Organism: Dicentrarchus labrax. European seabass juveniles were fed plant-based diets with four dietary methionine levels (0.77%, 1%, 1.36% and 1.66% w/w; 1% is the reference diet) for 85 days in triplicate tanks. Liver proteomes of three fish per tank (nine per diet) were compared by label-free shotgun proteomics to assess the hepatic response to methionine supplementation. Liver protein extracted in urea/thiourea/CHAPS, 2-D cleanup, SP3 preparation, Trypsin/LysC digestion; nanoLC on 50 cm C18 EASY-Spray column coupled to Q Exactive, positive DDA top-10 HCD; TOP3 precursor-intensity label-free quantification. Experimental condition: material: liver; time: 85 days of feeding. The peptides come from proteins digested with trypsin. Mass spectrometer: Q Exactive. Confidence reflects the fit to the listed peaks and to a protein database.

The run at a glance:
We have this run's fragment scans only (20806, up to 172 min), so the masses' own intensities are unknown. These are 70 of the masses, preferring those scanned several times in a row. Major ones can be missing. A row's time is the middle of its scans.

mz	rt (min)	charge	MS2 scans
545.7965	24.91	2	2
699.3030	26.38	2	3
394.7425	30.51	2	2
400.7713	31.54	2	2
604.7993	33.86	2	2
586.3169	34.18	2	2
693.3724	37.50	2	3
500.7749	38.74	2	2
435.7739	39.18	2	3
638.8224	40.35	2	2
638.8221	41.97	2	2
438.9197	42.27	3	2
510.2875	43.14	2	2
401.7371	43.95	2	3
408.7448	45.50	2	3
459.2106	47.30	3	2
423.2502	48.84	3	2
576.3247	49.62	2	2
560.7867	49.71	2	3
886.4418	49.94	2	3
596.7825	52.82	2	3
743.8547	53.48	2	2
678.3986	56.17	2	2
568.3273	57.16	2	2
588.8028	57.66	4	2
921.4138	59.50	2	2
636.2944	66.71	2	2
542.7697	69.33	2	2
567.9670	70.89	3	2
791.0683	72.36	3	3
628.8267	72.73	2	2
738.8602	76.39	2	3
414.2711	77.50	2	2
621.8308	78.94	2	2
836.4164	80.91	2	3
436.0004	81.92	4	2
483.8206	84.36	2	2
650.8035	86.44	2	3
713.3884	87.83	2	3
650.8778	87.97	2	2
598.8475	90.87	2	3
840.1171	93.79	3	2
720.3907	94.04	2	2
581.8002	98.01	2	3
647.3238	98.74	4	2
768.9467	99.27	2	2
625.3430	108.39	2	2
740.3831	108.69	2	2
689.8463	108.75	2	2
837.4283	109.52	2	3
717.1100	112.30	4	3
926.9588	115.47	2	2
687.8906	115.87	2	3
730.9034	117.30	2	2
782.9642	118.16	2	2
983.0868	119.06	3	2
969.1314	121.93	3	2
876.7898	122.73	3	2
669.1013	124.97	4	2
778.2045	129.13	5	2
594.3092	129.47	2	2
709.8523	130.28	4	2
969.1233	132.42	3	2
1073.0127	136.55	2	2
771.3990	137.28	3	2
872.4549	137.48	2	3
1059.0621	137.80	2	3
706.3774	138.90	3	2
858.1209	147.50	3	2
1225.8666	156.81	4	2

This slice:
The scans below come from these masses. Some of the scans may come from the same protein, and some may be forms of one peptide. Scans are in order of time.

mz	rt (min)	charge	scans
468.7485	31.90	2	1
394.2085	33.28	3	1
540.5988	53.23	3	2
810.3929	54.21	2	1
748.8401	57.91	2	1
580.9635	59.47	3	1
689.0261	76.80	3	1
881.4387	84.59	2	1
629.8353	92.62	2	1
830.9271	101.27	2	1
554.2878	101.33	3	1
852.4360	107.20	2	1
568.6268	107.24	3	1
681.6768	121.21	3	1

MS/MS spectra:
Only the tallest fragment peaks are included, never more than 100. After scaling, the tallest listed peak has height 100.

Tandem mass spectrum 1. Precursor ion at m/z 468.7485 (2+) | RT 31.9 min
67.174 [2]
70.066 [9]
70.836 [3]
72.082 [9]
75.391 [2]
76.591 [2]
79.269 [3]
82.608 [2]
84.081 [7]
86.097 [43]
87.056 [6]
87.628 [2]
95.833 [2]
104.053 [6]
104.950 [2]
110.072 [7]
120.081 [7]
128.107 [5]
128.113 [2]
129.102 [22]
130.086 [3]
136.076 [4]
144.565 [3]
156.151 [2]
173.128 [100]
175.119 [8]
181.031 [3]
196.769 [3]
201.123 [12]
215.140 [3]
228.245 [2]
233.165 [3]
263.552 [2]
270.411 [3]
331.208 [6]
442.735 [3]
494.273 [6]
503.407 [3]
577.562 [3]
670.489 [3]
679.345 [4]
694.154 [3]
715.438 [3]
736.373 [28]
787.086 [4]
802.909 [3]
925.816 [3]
Potential peptides:
1) SLGGQYGVR [99%]
Protein: Protein disulfide-isomerase A6 (pdia6, A0A8P4GEN7)
Identified fragments: V immonium = 72.082, L/I immonium = 86.097, Y immonium = 136.076, a2 = 173.128, y1 = 175.119, b2 = 201.123, y3 = 331.208, y4 = 494.273, y6 = 679.345, y7 = 736.373

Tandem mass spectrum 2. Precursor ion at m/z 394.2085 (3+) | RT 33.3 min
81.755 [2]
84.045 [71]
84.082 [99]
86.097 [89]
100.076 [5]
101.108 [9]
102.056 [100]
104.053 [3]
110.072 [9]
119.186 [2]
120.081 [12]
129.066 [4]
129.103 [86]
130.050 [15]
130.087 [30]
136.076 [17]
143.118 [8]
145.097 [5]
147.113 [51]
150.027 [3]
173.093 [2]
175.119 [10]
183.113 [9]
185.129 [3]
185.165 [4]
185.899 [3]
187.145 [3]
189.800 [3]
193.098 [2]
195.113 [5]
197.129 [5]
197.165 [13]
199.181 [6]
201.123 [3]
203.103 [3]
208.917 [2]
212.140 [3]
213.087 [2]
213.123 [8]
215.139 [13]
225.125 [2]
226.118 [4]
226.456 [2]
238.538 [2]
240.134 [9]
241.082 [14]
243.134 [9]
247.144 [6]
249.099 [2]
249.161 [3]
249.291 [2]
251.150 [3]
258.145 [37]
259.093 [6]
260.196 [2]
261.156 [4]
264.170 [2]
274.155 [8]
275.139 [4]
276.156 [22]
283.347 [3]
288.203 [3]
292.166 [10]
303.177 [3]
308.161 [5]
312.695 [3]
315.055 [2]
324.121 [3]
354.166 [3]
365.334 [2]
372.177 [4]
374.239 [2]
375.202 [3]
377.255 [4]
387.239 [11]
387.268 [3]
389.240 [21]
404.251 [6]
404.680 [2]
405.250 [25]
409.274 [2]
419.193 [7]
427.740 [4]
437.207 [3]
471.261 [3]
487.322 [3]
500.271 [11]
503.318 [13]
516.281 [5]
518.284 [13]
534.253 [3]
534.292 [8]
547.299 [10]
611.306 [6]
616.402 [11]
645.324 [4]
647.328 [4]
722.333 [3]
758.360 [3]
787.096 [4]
Potential peptides:
1) KYLEEELEK [99%]
Protein: Kynureninase (KYNU, A0A8C4ECR1)
Identified fragments: E-H2O immonium = 84.045, K-NH3 immonium = 84.082, L/I immonium = 86.097, a1 = 101.108, E immonium = 102.056, y1-H2O = 129.103, y1-NH3 = 130.087, Y immonium = 136.076, y1 = 147.113, y2-H2O = 258.145, a2 = 264.170, b2-H2O = 274.155, b2-NH3 = 275.139, y2 = 276.156, b2 = 292.166, internal LEE-H2O = 354.166, internal LEE = 372.177, a3 = 377.255, b3-H2O = 387.239, y3 = 389.240, b3 = 405.250, y4-H2O = 500.271, b4-H2O = 516.281, y4 = 518.284, b4 = 534.292, b5-H2O = 645.324, y5 = 647.328, y6-H2O = 758.360

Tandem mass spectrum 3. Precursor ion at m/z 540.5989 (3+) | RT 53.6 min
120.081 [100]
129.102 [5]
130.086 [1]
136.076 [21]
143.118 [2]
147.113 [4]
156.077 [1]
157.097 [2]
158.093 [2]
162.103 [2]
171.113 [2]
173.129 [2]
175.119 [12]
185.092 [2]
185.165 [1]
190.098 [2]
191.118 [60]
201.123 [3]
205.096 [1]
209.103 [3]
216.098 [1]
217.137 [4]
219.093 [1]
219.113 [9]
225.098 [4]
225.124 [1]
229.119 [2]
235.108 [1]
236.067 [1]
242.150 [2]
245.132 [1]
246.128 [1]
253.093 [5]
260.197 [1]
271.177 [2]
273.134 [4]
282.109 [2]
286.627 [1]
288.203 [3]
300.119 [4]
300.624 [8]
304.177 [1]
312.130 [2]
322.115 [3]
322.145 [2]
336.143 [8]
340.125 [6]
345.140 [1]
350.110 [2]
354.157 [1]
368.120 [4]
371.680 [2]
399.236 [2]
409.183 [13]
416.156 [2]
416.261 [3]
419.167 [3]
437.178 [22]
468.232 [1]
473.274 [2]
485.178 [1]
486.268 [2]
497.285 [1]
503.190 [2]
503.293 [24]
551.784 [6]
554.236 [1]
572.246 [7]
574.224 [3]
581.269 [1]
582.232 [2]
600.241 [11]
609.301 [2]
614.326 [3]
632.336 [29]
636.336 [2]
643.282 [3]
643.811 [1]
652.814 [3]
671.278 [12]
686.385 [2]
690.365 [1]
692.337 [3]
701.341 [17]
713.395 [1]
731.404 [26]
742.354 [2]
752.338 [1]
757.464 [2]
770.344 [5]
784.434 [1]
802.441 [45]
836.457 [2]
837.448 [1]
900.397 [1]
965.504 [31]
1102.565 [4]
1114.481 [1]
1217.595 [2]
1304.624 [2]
Potential peptides:
1) AFPSDHYAVESQIR [99%]
Protein: Kynureninase (KYNU, A0A8C4ECR1)
Identified fragments: F immonium = 120.081, Y immonium = 136.076, internal AV-CO = 143.118, internal PS-CO = 157.097, y1-NH3 = 158.093, internal AV = 171.113, y1 = 175.119, internal PS = 185.092, a2 = 191.118, internal VE-CO = 201.123, internal SQ = 216.098, b2 = 219.113, internal DH-CO = 225.098, internal VE = 229.119, internal YA = 235.108, internal QI = 242.150, internal DH = 253.093, y2-NH3 = 271.177, internal PSD-H2O = 282.109, y2 = 288.203, internal PSD = 300.119, internal SDH-H2O = 322.115, internal SDH = 340.125, internal ESQ = 345.140, y3-NH3 = 399.236, internal DHY = 416.156, y3 = 416.261, internal PSDH = 437.178, y4-NH3 = 486.268, internal SDHY = 503.190, y4 = 503.293, y9++ = 551.784, internal PSDHY = 600.241, y10++ = 609.301, y5-H2O = 614.326, y5 = 632.336, y11-H2O++ = 643.811, y11++ = 652.814, internal PSDHYA = 671.278, y12-H2O++ = 692.337, y12++ = 701.341, y6-H2O = 713.395, y6 = 731.404, y7-H2O = 784.434, y7 = 802.441, y8 = 965.504, y9 = 1102.565, y10 = 1217.595, y11 = 1304.624

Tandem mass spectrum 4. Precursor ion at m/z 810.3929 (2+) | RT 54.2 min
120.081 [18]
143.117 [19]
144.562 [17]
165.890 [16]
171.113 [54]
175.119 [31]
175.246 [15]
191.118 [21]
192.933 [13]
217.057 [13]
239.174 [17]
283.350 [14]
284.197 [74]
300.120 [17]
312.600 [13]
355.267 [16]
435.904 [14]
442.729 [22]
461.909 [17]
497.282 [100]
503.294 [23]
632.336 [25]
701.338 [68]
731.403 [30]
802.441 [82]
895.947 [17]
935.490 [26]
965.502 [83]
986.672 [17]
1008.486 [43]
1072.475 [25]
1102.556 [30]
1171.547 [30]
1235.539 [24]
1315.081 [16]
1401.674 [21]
The same neutral mass as scan 3, in a different charge state. Shared peaks include that scan's y1, y4, y5, y6, y7, y8, y9 and y12++.
Potential peptides:
1) AFPSDHYAVESQIR [99%]
Protein: Kynureninase (KYNU, A0A8C4ECR1)
Identified fragments: F immonium = 120.081, y1 = 175.119, a2 = 191.118, internal PSD = 300.120, y4 = 503.294, y5 = 632.336, y12++ = 701.338, y6 = 731.403, y7 = 802.441, y8 = 965.502, y9 = 1102.556, y12 = 1401.674
Another precursor seems to contribute: VALVYGQM[+15.9949]NEPPGAR (2+, m/z 809.41): b2 = 171.113, b3 = 284.197, y5 = 497.282, y10 = 1072.475, y11 = 1235.539

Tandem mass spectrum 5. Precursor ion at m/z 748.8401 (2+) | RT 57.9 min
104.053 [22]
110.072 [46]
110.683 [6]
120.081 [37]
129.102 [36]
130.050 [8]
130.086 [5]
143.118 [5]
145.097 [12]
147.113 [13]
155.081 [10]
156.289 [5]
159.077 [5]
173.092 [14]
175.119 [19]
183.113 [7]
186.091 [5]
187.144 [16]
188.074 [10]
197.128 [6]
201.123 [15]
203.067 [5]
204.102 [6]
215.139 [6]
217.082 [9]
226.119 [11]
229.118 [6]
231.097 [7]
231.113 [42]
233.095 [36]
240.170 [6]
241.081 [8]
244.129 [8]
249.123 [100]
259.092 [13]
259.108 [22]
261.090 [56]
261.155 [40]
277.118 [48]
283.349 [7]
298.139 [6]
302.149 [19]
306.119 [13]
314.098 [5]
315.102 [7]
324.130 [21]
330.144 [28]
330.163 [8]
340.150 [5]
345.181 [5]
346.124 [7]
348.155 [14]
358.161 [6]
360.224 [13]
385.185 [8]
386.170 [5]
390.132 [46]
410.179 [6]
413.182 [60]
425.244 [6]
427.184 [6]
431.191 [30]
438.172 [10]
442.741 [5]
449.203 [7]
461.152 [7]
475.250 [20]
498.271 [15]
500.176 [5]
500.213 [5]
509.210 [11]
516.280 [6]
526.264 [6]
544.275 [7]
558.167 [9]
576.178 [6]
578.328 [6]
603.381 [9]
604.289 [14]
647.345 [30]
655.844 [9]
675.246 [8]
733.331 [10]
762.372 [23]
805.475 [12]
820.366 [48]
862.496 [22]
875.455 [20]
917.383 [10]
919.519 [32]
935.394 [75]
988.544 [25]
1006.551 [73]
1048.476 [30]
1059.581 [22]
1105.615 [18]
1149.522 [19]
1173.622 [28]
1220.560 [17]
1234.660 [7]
Potential peptides:
1) EFATLDSEEDVNK [99%]
Protein: Malonyl-CoA decarboxylase, mitochondrial (mlycd, A0A8P4G8T6)
Identified fragments: F immonium = 120.081, y1-H2O = 129.102, y1-NH3 = 130.086, y1 = 147.113, y2-NH3 = 244.129, a2 = 249.123, b2-H2O = 259.108, y2 = 261.155, b2 = 277.118, b3-H2O = 330.144, internal TLD = 330.163, internal SEE = 346.124, b3 = 348.155, y6-H2O++ = 358.161, y3 = 360.224, b4-H2O = 431.191, b4 = 449.203, internal DSEE = 461.152, y4 = 475.250, b5-H2O = 544.275, y5 = 604.289, y6 = 733.331, y7 = 820.366, y8-H2O = 917.383, y8 = 935.394, y9 = 1048.476, y10 = 1149.522, y11 = 1220.560

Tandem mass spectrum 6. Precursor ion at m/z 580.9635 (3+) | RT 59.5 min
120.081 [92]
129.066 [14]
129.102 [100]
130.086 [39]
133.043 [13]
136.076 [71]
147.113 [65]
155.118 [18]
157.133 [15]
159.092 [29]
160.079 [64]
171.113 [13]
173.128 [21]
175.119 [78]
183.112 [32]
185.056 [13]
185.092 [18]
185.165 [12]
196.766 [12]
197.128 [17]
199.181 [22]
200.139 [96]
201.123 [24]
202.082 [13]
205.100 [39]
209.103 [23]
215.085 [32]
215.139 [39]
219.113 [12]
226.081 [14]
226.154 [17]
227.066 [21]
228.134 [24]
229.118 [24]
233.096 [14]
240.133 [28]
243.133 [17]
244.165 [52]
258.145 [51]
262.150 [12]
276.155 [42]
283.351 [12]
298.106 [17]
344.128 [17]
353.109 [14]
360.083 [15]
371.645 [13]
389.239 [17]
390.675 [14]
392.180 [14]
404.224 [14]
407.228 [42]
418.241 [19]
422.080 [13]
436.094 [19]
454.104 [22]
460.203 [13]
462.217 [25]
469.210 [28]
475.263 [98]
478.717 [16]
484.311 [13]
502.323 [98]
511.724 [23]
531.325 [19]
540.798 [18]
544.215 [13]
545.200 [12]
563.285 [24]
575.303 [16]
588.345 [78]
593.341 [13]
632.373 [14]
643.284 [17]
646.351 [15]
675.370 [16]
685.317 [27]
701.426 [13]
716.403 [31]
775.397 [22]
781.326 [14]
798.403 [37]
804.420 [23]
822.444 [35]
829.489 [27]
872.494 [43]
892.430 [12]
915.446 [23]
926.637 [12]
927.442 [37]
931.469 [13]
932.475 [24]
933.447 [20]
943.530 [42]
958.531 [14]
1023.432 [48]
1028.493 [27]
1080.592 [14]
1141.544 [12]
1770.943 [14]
Potential peptides:
1) QDGNFVHAGNILATQR [99%]
Protein: Large ribosomal subunit protein bL27m (mrpl27, A0A8C4DS66)
Identified fragments: F immonium = 120.081, y1 = 175.119, b2-H2O = 226.081, b2-NH3 = 227.066, b7-H2O++ = 390.675, y3 = 404.224, y4 = 475.263, b10-H2O++ = 511.724, y10++ = 540.798, b5-H2O = 544.215, b5-NH3 = 545.200, y5 = 588.345, b6-H2O = 643.284, y6 = 701.426, b7-NH3 = 781.326, y15-NH3++ = 798.403, y8 = 872.494, y9 = 943.530, b10-NH3 = 1023.432, y10 = 1080.592

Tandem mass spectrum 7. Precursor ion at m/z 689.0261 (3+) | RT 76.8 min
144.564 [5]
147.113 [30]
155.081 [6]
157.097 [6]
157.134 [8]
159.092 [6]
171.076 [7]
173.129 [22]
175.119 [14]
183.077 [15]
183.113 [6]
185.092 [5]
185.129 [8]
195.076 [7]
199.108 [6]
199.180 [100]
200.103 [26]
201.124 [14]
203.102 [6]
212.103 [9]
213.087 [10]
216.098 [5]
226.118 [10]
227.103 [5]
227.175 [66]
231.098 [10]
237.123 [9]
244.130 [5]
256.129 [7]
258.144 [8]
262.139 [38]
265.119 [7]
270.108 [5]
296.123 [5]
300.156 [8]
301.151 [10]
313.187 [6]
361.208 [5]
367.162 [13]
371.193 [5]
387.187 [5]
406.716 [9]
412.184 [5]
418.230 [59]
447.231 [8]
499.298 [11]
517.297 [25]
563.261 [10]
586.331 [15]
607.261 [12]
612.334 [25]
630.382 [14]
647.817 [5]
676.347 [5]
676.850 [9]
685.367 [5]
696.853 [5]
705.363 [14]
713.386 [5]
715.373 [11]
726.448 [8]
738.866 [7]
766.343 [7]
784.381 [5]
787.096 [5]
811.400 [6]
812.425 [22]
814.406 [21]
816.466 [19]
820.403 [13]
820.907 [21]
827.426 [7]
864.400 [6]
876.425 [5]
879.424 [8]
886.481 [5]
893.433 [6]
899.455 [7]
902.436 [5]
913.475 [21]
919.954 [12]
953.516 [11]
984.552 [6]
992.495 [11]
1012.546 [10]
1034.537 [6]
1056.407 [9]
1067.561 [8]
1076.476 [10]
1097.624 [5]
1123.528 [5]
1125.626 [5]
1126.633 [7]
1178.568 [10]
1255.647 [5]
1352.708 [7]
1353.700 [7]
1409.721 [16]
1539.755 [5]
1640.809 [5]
Potential peptides:
1) ILAQTEGPSTNHWLVGVDK [99%]
Protein: N-acetyl-D-glucosamine kinase (nagk, A0A8C4EFB0)
Identified fragments: y1 = 147.113, internal GP = 155.081, internal VG = 157.097, internal LA-CO = 157.134, W immonium = 159.092, internal PS = 185.092, internal LA = 185.129, a2 = 199.180, internal AQ = 200.103, internal TE-CO = 203.102, internal TE-H2O = 213.087, internal TN = 216.098, b2 = 227.175, internal TE = 231.098, y2-H2O = 244.130, y2 = 262.139, internal AQT = 301.151, internal LAQ = 313.187, y3 = 361.208, internal VGVD = 371.193, y4 = 418.230, y5 = 517.297, y6 = 630.382, y12++ = 676.850, y13-NH3++ = 696.853, y13++ = 705.363, b7 = 713.386, y15-H2O++ = 811.400, y7 = 816.466, y15++ = 820.403, y15++ M+1 = 820.907, y17++ = 919.954, y8 = 953.516, y9 = 1067.561, y11 = 1255.647, y12 = 1352.708, y12 M+1 = 1353.700, y13 = 1409.721

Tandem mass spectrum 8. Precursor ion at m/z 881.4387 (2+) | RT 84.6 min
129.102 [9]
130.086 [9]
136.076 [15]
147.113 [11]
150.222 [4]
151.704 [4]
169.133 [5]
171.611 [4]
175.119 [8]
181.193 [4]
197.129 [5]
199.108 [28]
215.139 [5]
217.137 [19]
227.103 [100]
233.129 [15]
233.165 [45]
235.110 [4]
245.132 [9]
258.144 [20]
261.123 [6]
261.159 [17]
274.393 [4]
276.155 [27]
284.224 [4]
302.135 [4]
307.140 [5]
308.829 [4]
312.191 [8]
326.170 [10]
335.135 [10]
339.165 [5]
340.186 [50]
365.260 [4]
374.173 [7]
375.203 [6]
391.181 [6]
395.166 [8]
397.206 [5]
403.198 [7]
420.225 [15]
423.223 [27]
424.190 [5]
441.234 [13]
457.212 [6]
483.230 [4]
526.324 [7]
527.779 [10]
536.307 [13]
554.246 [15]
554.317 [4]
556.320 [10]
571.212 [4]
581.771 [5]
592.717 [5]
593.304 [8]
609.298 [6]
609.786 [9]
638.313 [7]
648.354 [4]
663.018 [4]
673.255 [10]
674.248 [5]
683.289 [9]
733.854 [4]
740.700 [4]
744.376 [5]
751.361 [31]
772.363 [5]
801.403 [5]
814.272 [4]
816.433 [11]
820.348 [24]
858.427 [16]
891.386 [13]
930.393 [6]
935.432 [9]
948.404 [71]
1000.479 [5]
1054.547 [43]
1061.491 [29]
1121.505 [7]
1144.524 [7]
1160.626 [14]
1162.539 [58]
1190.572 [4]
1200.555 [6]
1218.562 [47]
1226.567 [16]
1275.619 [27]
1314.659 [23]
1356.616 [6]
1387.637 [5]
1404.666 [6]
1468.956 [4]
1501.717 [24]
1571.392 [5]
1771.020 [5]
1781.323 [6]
Potential peptides:
1) FLPEITIGAHEYDEK [99%]
Protein: NADH dehydrogenase [ubiquinone] 1 alpha subcomplex subunit 10, mitochondrial (ndufa10, A0A8P4GQC3)
Identified fragments: y1-H2O = 129.102, y1-NH3 = 130.086, Y immonium = 136.076, y1 = 147.113, a2 = 233.165, y2-H2O = 258.144, b2 = 261.159, y2 = 276.155, internal LPE = 340.186, y3 = 391.181, internal GAHE = 395.166, internal PEIT = 441.234, y4 = 554.246, internal PEITI = 554.317, y10++ = 581.771, y11++ = 638.313, y5 = 683.289, y13++ = 751.361, y6 = 820.348, y7 = 891.386, y8-H2O = 930.393, y8 = 948.404, y9 = 1061.491, y10-H2O = 1144.524, y10 = 1162.539, y11 = 1275.619, y12-NH3 = 1387.637, y12 = 1404.666, y13 = 1501.717

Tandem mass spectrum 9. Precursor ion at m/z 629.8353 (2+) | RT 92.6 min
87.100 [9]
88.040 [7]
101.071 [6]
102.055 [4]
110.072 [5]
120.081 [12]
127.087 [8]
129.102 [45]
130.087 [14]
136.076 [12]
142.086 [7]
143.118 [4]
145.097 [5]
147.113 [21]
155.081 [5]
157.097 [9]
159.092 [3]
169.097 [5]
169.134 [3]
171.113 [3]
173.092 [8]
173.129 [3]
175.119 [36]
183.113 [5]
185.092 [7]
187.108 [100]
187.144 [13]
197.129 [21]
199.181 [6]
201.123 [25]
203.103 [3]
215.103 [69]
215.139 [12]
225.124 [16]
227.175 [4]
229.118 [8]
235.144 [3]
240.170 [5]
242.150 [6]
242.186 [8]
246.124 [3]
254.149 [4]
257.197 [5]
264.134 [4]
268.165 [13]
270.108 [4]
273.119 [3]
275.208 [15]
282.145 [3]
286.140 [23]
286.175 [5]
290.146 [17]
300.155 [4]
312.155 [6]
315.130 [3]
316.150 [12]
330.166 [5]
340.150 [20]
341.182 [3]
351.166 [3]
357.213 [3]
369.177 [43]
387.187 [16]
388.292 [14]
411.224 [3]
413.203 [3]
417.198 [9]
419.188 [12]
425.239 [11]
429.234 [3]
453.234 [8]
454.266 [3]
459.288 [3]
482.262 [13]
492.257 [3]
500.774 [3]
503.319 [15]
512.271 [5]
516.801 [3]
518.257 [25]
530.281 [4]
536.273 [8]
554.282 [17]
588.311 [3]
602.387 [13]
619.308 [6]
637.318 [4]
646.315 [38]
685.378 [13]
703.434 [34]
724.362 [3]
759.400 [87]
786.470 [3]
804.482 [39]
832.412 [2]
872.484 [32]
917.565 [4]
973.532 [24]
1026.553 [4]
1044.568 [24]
Potential peptides:
1) DVATILQVEDR [99%]
Protein: Malonyl-CoA decarboxylase, mitochondrial (mlycd, A0A8P4G8T6)
Identified fragments: a1 = 88.040, Q immonium = 101.071, E immonium = 102.055, internal VA-CO = 143.118, internal AT-CO = 145.097, internal AT-H2O = 155.081, internal VA = 171.113, internal AT = 173.092, y1 = 175.119, a2 = 187.108, internal TI-CO = 187.144, internal TI-H2O = 197.129, internal IL-CO = 199.181, internal VE-CO = 201.123, b2 = 215.103, internal TI = 215.139, internal IL = 227.175, internal VE = 229.118, internal LQ = 242.150, internal ATI-H2O = 268.165, y2-NH3 = 273.119, b3 = 286.140, internal ATI = 286.175, y2 = 290.146, b4-H2O = 369.177, b4 = 387.187, y3 = 419.188, b5-H2O = 482.262, y4 = 518.257, y5 = 646.315, y6 = 759.400, y7 = 872.484, y8 = 973.532, y9-H2O = 1026.553, y9 = 1044.568

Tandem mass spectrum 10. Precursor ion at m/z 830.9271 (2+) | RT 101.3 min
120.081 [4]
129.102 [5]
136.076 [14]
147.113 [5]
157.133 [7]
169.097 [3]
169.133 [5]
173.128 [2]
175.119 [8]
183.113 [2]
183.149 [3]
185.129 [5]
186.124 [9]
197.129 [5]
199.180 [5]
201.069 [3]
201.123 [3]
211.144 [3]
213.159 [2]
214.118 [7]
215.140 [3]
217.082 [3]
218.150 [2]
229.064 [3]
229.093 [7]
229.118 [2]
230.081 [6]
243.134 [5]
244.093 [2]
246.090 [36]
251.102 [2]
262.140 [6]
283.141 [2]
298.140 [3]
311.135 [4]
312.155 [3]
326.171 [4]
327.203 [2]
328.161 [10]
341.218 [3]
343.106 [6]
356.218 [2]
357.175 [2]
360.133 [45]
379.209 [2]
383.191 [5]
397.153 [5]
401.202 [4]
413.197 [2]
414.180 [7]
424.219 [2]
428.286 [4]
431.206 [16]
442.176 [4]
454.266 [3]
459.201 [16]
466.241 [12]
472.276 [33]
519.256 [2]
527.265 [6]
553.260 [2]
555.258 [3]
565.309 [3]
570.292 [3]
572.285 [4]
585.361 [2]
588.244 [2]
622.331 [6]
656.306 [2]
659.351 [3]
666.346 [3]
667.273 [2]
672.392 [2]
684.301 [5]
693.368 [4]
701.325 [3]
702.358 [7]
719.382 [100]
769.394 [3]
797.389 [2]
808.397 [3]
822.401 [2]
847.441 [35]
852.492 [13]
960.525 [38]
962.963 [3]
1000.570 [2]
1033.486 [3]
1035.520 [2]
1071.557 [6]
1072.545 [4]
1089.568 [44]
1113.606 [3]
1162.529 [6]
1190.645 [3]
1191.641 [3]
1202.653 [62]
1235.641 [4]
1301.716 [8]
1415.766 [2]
Potential peptides:
1) MNNVLELQPGVSGFR [99%]
Protein: Kynureninase (KYNU, A0A8C4ECR1)
Identified fragments: F immonium = 120.081, y1 = 175.119, internal NV-CO = 186.124, internal VL = 213.159, internal NV = 214.118, internal LE-CO = 215.140, b2-NH3 = 229.064, internal NN = 229.093, internal LE = 243.134, b2 = 246.090, internal QPG = 283.141, internal NVL = 327.203, internal NNV = 328.161, b3-NH3 = 343.106, internal LEL = 356.218, b3 = 360.133, y3 = 379.209, a4 = 431.206, b4-NH3 = 442.176, b4 = 459.201, y4 = 466.241, b5-NH3 = 555.258, y5 = 565.309, b5 = 572.285, y6 = 622.331, b6-NH3 = 684.301, b6 = 701.325, y7-NH3 = 702.358, y7 = 719.382, b7-NH3 = 797.389, y8 = 847.441, y9 = 960.525, y10-H2O = 1071.557, y10-NH3 = 1072.545, y10 = 1089.568, y11 = 1202.653, y12 = 1301.716, y13 = 1415.766

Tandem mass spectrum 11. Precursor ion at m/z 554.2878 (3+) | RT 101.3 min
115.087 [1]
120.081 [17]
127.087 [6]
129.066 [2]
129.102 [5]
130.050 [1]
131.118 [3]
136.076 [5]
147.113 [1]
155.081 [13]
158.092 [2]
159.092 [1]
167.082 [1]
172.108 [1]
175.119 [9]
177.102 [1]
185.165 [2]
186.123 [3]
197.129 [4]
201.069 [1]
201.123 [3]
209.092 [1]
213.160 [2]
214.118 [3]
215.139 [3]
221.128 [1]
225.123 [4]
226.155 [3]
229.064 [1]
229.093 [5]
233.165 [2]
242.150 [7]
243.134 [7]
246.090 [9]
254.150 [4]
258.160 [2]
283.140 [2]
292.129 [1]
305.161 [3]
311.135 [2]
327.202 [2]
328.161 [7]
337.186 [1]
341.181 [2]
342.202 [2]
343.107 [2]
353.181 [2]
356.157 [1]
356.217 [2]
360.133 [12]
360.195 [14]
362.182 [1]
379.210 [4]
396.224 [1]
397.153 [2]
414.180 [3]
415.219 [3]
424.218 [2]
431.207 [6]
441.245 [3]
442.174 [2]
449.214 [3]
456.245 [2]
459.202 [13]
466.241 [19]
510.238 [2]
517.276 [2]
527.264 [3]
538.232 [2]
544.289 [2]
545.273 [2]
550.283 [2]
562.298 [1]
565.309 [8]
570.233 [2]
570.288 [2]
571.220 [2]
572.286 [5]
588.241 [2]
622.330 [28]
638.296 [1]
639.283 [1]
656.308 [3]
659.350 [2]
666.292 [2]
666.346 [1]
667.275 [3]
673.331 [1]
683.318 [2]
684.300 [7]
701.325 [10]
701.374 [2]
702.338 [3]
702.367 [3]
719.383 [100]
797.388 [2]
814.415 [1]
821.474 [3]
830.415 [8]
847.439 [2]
The same neutral mass as scan 10, at another charge and at about the same time. Shared peaks include scan 10's b6, y1, y3, y4, y5, y6, y7 and y8.
Potential peptides:
1) MNNVLELQPGVSGFR [99%]
Protein: Kynureninase (KYNU, A0A8C4ECR1)
Identified fragments: F immonium = 120.081, internal PG-CO = 127.087, internal PG = 155.081, y1-NH3 = 158.092, y1 = 175.119, internal VL-CO = 185.165, internal NV-CO = 186.123, internal VL = 213.160, internal NV = 214.118, internal LE-CO = 215.139, internal LE-H2O = 225.123, b2-NH3 = 229.064, internal NN = 229.093, internal LQ = 242.150, internal LE = 243.134, b2 = 246.090, internal PGV = 254.150, internal QPG = 283.140, internal SGF = 292.129, y2-NH3 = 305.161, internal NVL = 327.202, internal NNV = 328.161, internal PGVS = 341.181, internal VLE = 342.202, b3-NH3 = 343.107, internal LEL = 356.217, b3 = 360.133, y7++ = 360.195, y3-NH3 = 362.182, y3 = 379.210, internal LQPG = 396.224, y8-H2O++ = 415.219, a4 = 431.207, internal NNVL = 441.245, b4-NH3 = 442.174, y4-NH3 = 449.214, internal NVLE = 456.245, b4 = 459.202, y4 = 466.241, a5 = 544.289, internal PGVSGF = 545.273, y5 = 565.309, b5 = 572.286, y6 = 622.330, a6 = 673.331, b6-H2O = 683.318, b6-NH3 = 684.300, b6 = 701.325, y7-H2O = 701.374, y7 = 719.383, b7-NH3 = 797.388, b7 = 814.415, y8-NH3 = 830.415, y8 = 847.439

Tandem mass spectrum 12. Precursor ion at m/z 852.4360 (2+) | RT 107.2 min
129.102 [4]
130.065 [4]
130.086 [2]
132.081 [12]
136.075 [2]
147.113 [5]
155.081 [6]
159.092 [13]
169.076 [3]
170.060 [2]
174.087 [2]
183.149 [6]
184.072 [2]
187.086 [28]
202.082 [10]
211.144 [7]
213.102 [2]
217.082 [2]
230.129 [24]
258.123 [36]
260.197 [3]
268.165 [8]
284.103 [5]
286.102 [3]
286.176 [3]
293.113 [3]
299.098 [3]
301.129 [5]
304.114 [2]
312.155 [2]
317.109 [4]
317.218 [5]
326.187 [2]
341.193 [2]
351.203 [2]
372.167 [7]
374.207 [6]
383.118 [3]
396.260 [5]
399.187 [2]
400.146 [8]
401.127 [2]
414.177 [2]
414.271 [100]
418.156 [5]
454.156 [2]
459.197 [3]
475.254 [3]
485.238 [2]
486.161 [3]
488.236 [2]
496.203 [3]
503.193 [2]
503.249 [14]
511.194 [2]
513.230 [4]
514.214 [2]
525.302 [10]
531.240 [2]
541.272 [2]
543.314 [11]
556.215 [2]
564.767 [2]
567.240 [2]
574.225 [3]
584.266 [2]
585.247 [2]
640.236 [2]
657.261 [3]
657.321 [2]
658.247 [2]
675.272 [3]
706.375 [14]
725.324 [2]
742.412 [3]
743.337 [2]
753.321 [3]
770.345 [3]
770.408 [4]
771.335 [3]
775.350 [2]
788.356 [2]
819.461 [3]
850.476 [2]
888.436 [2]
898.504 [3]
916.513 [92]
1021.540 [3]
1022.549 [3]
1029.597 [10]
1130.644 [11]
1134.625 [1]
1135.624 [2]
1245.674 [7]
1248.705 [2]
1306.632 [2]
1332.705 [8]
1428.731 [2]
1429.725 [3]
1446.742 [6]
Potential peptides:
1) AWNSDTLPIYEPGLK [99%]
Protein: UDP-glucose 6-dehydrogenase (ugdh, A0A8C4ITG8)
Identified fragments: y1-H2O = 129.102, y1-NH3 = 130.086, Y immonium = 136.075, y1 = 147.113, internal PG = 155.081, W immonium = 159.092, internal NS-CO = 174.087, internal LP-CO = 183.149, internal NS-H2O = 184.072, internal NS = 202.082, internal LP = 211.144, internal DT = 217.082, a2 = 230.129, b2 = 258.123, y2 = 260.197, internal PGL = 268.165, internal SDT-H2O = 286.102, internal YE = 293.113, internal NSD-H2O = 299.098, internal WN = 301.129, internal SDT = 304.114, internal NSD = 317.109, y3 = 317.218, b3 = 372.167, internal PIY = 374.207, y4-H2O = 396.260, y4 = 414.271, internal NSDT = 418.156, b4 = 459.197, internal PIYE = 503.249, y5-H2O = 525.302, y5 = 543.314, b5-H2O = 556.215, b5 = 574.225, b6-H2O = 657.261, internal PIYEPG = 657.321, b6-NH3 = 658.247, b6 = 675.272, y6 = 706.375, b7-H2O = 770.345, b7-NH3 = 771.335, b7 = 788.356, y7 = 819.461, y8-H2O = 898.504, y8 = 916.513, y9 = 1029.597, y10 = 1130.644, y11 = 1245.674, y12 = 1332.705, y13-H2O = 1428.731, y13-NH3 = 1429.725, y13 = 1446.742

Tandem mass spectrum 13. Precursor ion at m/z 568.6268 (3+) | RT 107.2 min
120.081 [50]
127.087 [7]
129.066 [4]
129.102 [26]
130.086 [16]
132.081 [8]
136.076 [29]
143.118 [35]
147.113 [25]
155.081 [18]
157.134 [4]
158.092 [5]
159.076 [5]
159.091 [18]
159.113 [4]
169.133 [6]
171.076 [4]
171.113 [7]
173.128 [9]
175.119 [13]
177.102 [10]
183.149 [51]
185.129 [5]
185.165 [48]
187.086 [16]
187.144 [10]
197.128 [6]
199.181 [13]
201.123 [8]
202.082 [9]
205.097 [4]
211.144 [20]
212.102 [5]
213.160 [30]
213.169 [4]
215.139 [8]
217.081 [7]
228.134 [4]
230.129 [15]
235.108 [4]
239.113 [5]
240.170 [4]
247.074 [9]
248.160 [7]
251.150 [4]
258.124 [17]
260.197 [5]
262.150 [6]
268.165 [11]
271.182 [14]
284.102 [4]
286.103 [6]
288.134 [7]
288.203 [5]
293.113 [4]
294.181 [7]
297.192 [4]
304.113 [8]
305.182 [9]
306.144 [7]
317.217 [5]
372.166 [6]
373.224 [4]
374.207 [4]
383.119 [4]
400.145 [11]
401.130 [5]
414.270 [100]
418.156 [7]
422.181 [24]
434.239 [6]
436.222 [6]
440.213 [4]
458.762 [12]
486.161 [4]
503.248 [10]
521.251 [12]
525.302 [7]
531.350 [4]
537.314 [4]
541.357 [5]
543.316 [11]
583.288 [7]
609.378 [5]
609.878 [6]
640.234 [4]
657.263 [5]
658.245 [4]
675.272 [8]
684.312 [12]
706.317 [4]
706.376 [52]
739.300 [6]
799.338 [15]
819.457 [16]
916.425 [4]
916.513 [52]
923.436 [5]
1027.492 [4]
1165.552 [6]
Same neutral mass as scan 12, in a different charge state and at about the same time. The peaks in common include that scan's y1, y2, y3, y4, y5, y6, y7 and y8.
Potential peptides:
1) AWNSDTLPIYEPGLK [99%]
Protein: UDP-glucose 6-dehydrogenase (ugdh, A0A8C4ITG8)
Identified fragments: y1-H2O = 129.102, y1-NH3 = 130.086, Y immonium = 136.076, y1 = 147.113, W immonium = 159.091, y3++ = 159.113, a2 = 230.129, b2 = 258.124, y2 = 260.197, internal PGL = 268.165, internal SDT-H2O = 286.103, internal SDT = 304.113, y3 = 317.217, b3 = 372.166, internal PIY = 374.207, y4 = 414.270, internal NSDT = 418.156, y8++ = 458.762, internal PIYE = 503.248, y5-H2O = 525.302, y5 = 543.316, b6-H2O = 657.263, b6-NH3 = 658.245, b6 = 675.272, y6 = 706.376, y7 = 819.457, y8 = 916.513
Another precursor seems to contribute: LVIPGGIDTHTHMELAFMGTK (4+, m/z 567.79): b2 = 213.160, y2 = 248.160, y3 = 305.182, y4 = 436.222, y5 = 583.288, y9 = 1027.492

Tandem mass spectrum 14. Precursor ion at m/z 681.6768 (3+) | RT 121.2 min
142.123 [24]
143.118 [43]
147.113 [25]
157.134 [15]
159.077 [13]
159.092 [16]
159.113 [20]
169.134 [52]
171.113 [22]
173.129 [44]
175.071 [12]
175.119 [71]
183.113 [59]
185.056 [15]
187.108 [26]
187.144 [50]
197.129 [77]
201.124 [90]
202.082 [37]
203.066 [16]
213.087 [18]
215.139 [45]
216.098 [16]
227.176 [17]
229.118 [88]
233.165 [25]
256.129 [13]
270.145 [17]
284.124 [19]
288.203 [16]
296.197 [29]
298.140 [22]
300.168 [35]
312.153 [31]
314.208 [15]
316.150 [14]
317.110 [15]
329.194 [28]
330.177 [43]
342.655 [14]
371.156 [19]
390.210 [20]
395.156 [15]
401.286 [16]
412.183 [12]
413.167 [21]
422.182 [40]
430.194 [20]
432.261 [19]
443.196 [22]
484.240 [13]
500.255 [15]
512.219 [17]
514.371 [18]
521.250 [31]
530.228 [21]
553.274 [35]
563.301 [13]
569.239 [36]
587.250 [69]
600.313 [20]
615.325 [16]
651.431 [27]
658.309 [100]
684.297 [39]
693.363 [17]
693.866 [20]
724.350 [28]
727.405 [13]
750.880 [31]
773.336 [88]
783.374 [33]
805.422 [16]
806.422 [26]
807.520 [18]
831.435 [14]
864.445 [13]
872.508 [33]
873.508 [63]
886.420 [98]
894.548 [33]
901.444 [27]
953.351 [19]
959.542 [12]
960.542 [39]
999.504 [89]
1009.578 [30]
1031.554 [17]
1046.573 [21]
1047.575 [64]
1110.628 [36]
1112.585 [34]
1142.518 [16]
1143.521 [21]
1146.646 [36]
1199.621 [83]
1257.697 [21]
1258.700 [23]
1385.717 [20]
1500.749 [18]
Potential peptides:
1) LDSNLDSVSLLLDHVC[+57.0215]SR [99%]
Protein: WD repeat-containing protein 26 (wdr26b, A0A8C4EUI4)
Identified fragments: y1 = 175.119, a2 = 201.124, b2 = 229.118, b3-H2O = 298.140, b3 = 316.150, internal DSN = 317.110, b4-H2O = 412.183, b4-NH3 = 413.167, y3 = 422.182, b4 = 430.194, y8++ = 500.255, y4 = 521.250, y10++ = 600.313, b6 = 658.309, y12++ = 693.363, y12++ M+1 = 693.866, y13++ = 750.880, y6 = 773.336, y15++ = 864.445, y7 = 886.420, y8 = 999.504, y9 = 1112.585, y10 = 1199.621, b13 = 1385.717, y13 = 1500.749
Another precursor seems to contribute: LTVSSPVLMWVK (2+, m/z 680.39): y1 = 147.113, b2 = 215.139, b3 = 314.208, y3 = 432.261, y4 = 563.301, y7 = 872.508, y8 = 959.542, y9 = 1046.573

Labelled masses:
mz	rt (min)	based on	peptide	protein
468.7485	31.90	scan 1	SLGGQYGVR	pdia6
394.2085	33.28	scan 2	KYLEEELEK	KYNU
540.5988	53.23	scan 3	AFPSDHYAVESQIR	KYNU
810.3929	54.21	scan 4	AFPSDHYAVESQIR	KYNU
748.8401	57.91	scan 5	EFATLDSEEDVNK	mlycd
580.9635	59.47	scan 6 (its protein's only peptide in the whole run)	QDGNFVHAGNILATQR	mrpl27 (rests on one peptide)
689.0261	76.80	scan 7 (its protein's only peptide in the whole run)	ILAQTEGPSTNHWLVGVDK	nagk (rests on one peptide)
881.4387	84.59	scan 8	FLPEITIGAHEYDEK	ndufa10
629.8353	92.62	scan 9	DVATILQVEDR	mlycd
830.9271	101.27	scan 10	MNNVLELQPGVSGFR	KYNU
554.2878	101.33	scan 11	MNNVLELQPGVSGFR	KYNU
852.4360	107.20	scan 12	AWNSDTLPIYEPGLK	ugdh
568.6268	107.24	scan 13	AWNSDTLPIYEPGLK	ugdh
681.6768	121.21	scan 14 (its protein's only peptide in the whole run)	LDSNLDSVSLLLDHVC[+57.0215]SR	wdr26b (rests on one peptide)

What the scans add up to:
- Scans 2, 3, 4, 10 and 11: 3 peptides of Kynureninase (KYNU, A0A8C4ECR1). These scans cover residues 85-93, 164-177 and 316-330 of its 469 residues.
- Scans 5 and 9: 2 peptides of Malonyl-CoA decarboxylase, mitochondrial (mlycd, A0A8P4G8T6). These scans cover residues 124-134 and 277-289 of its 504 residues.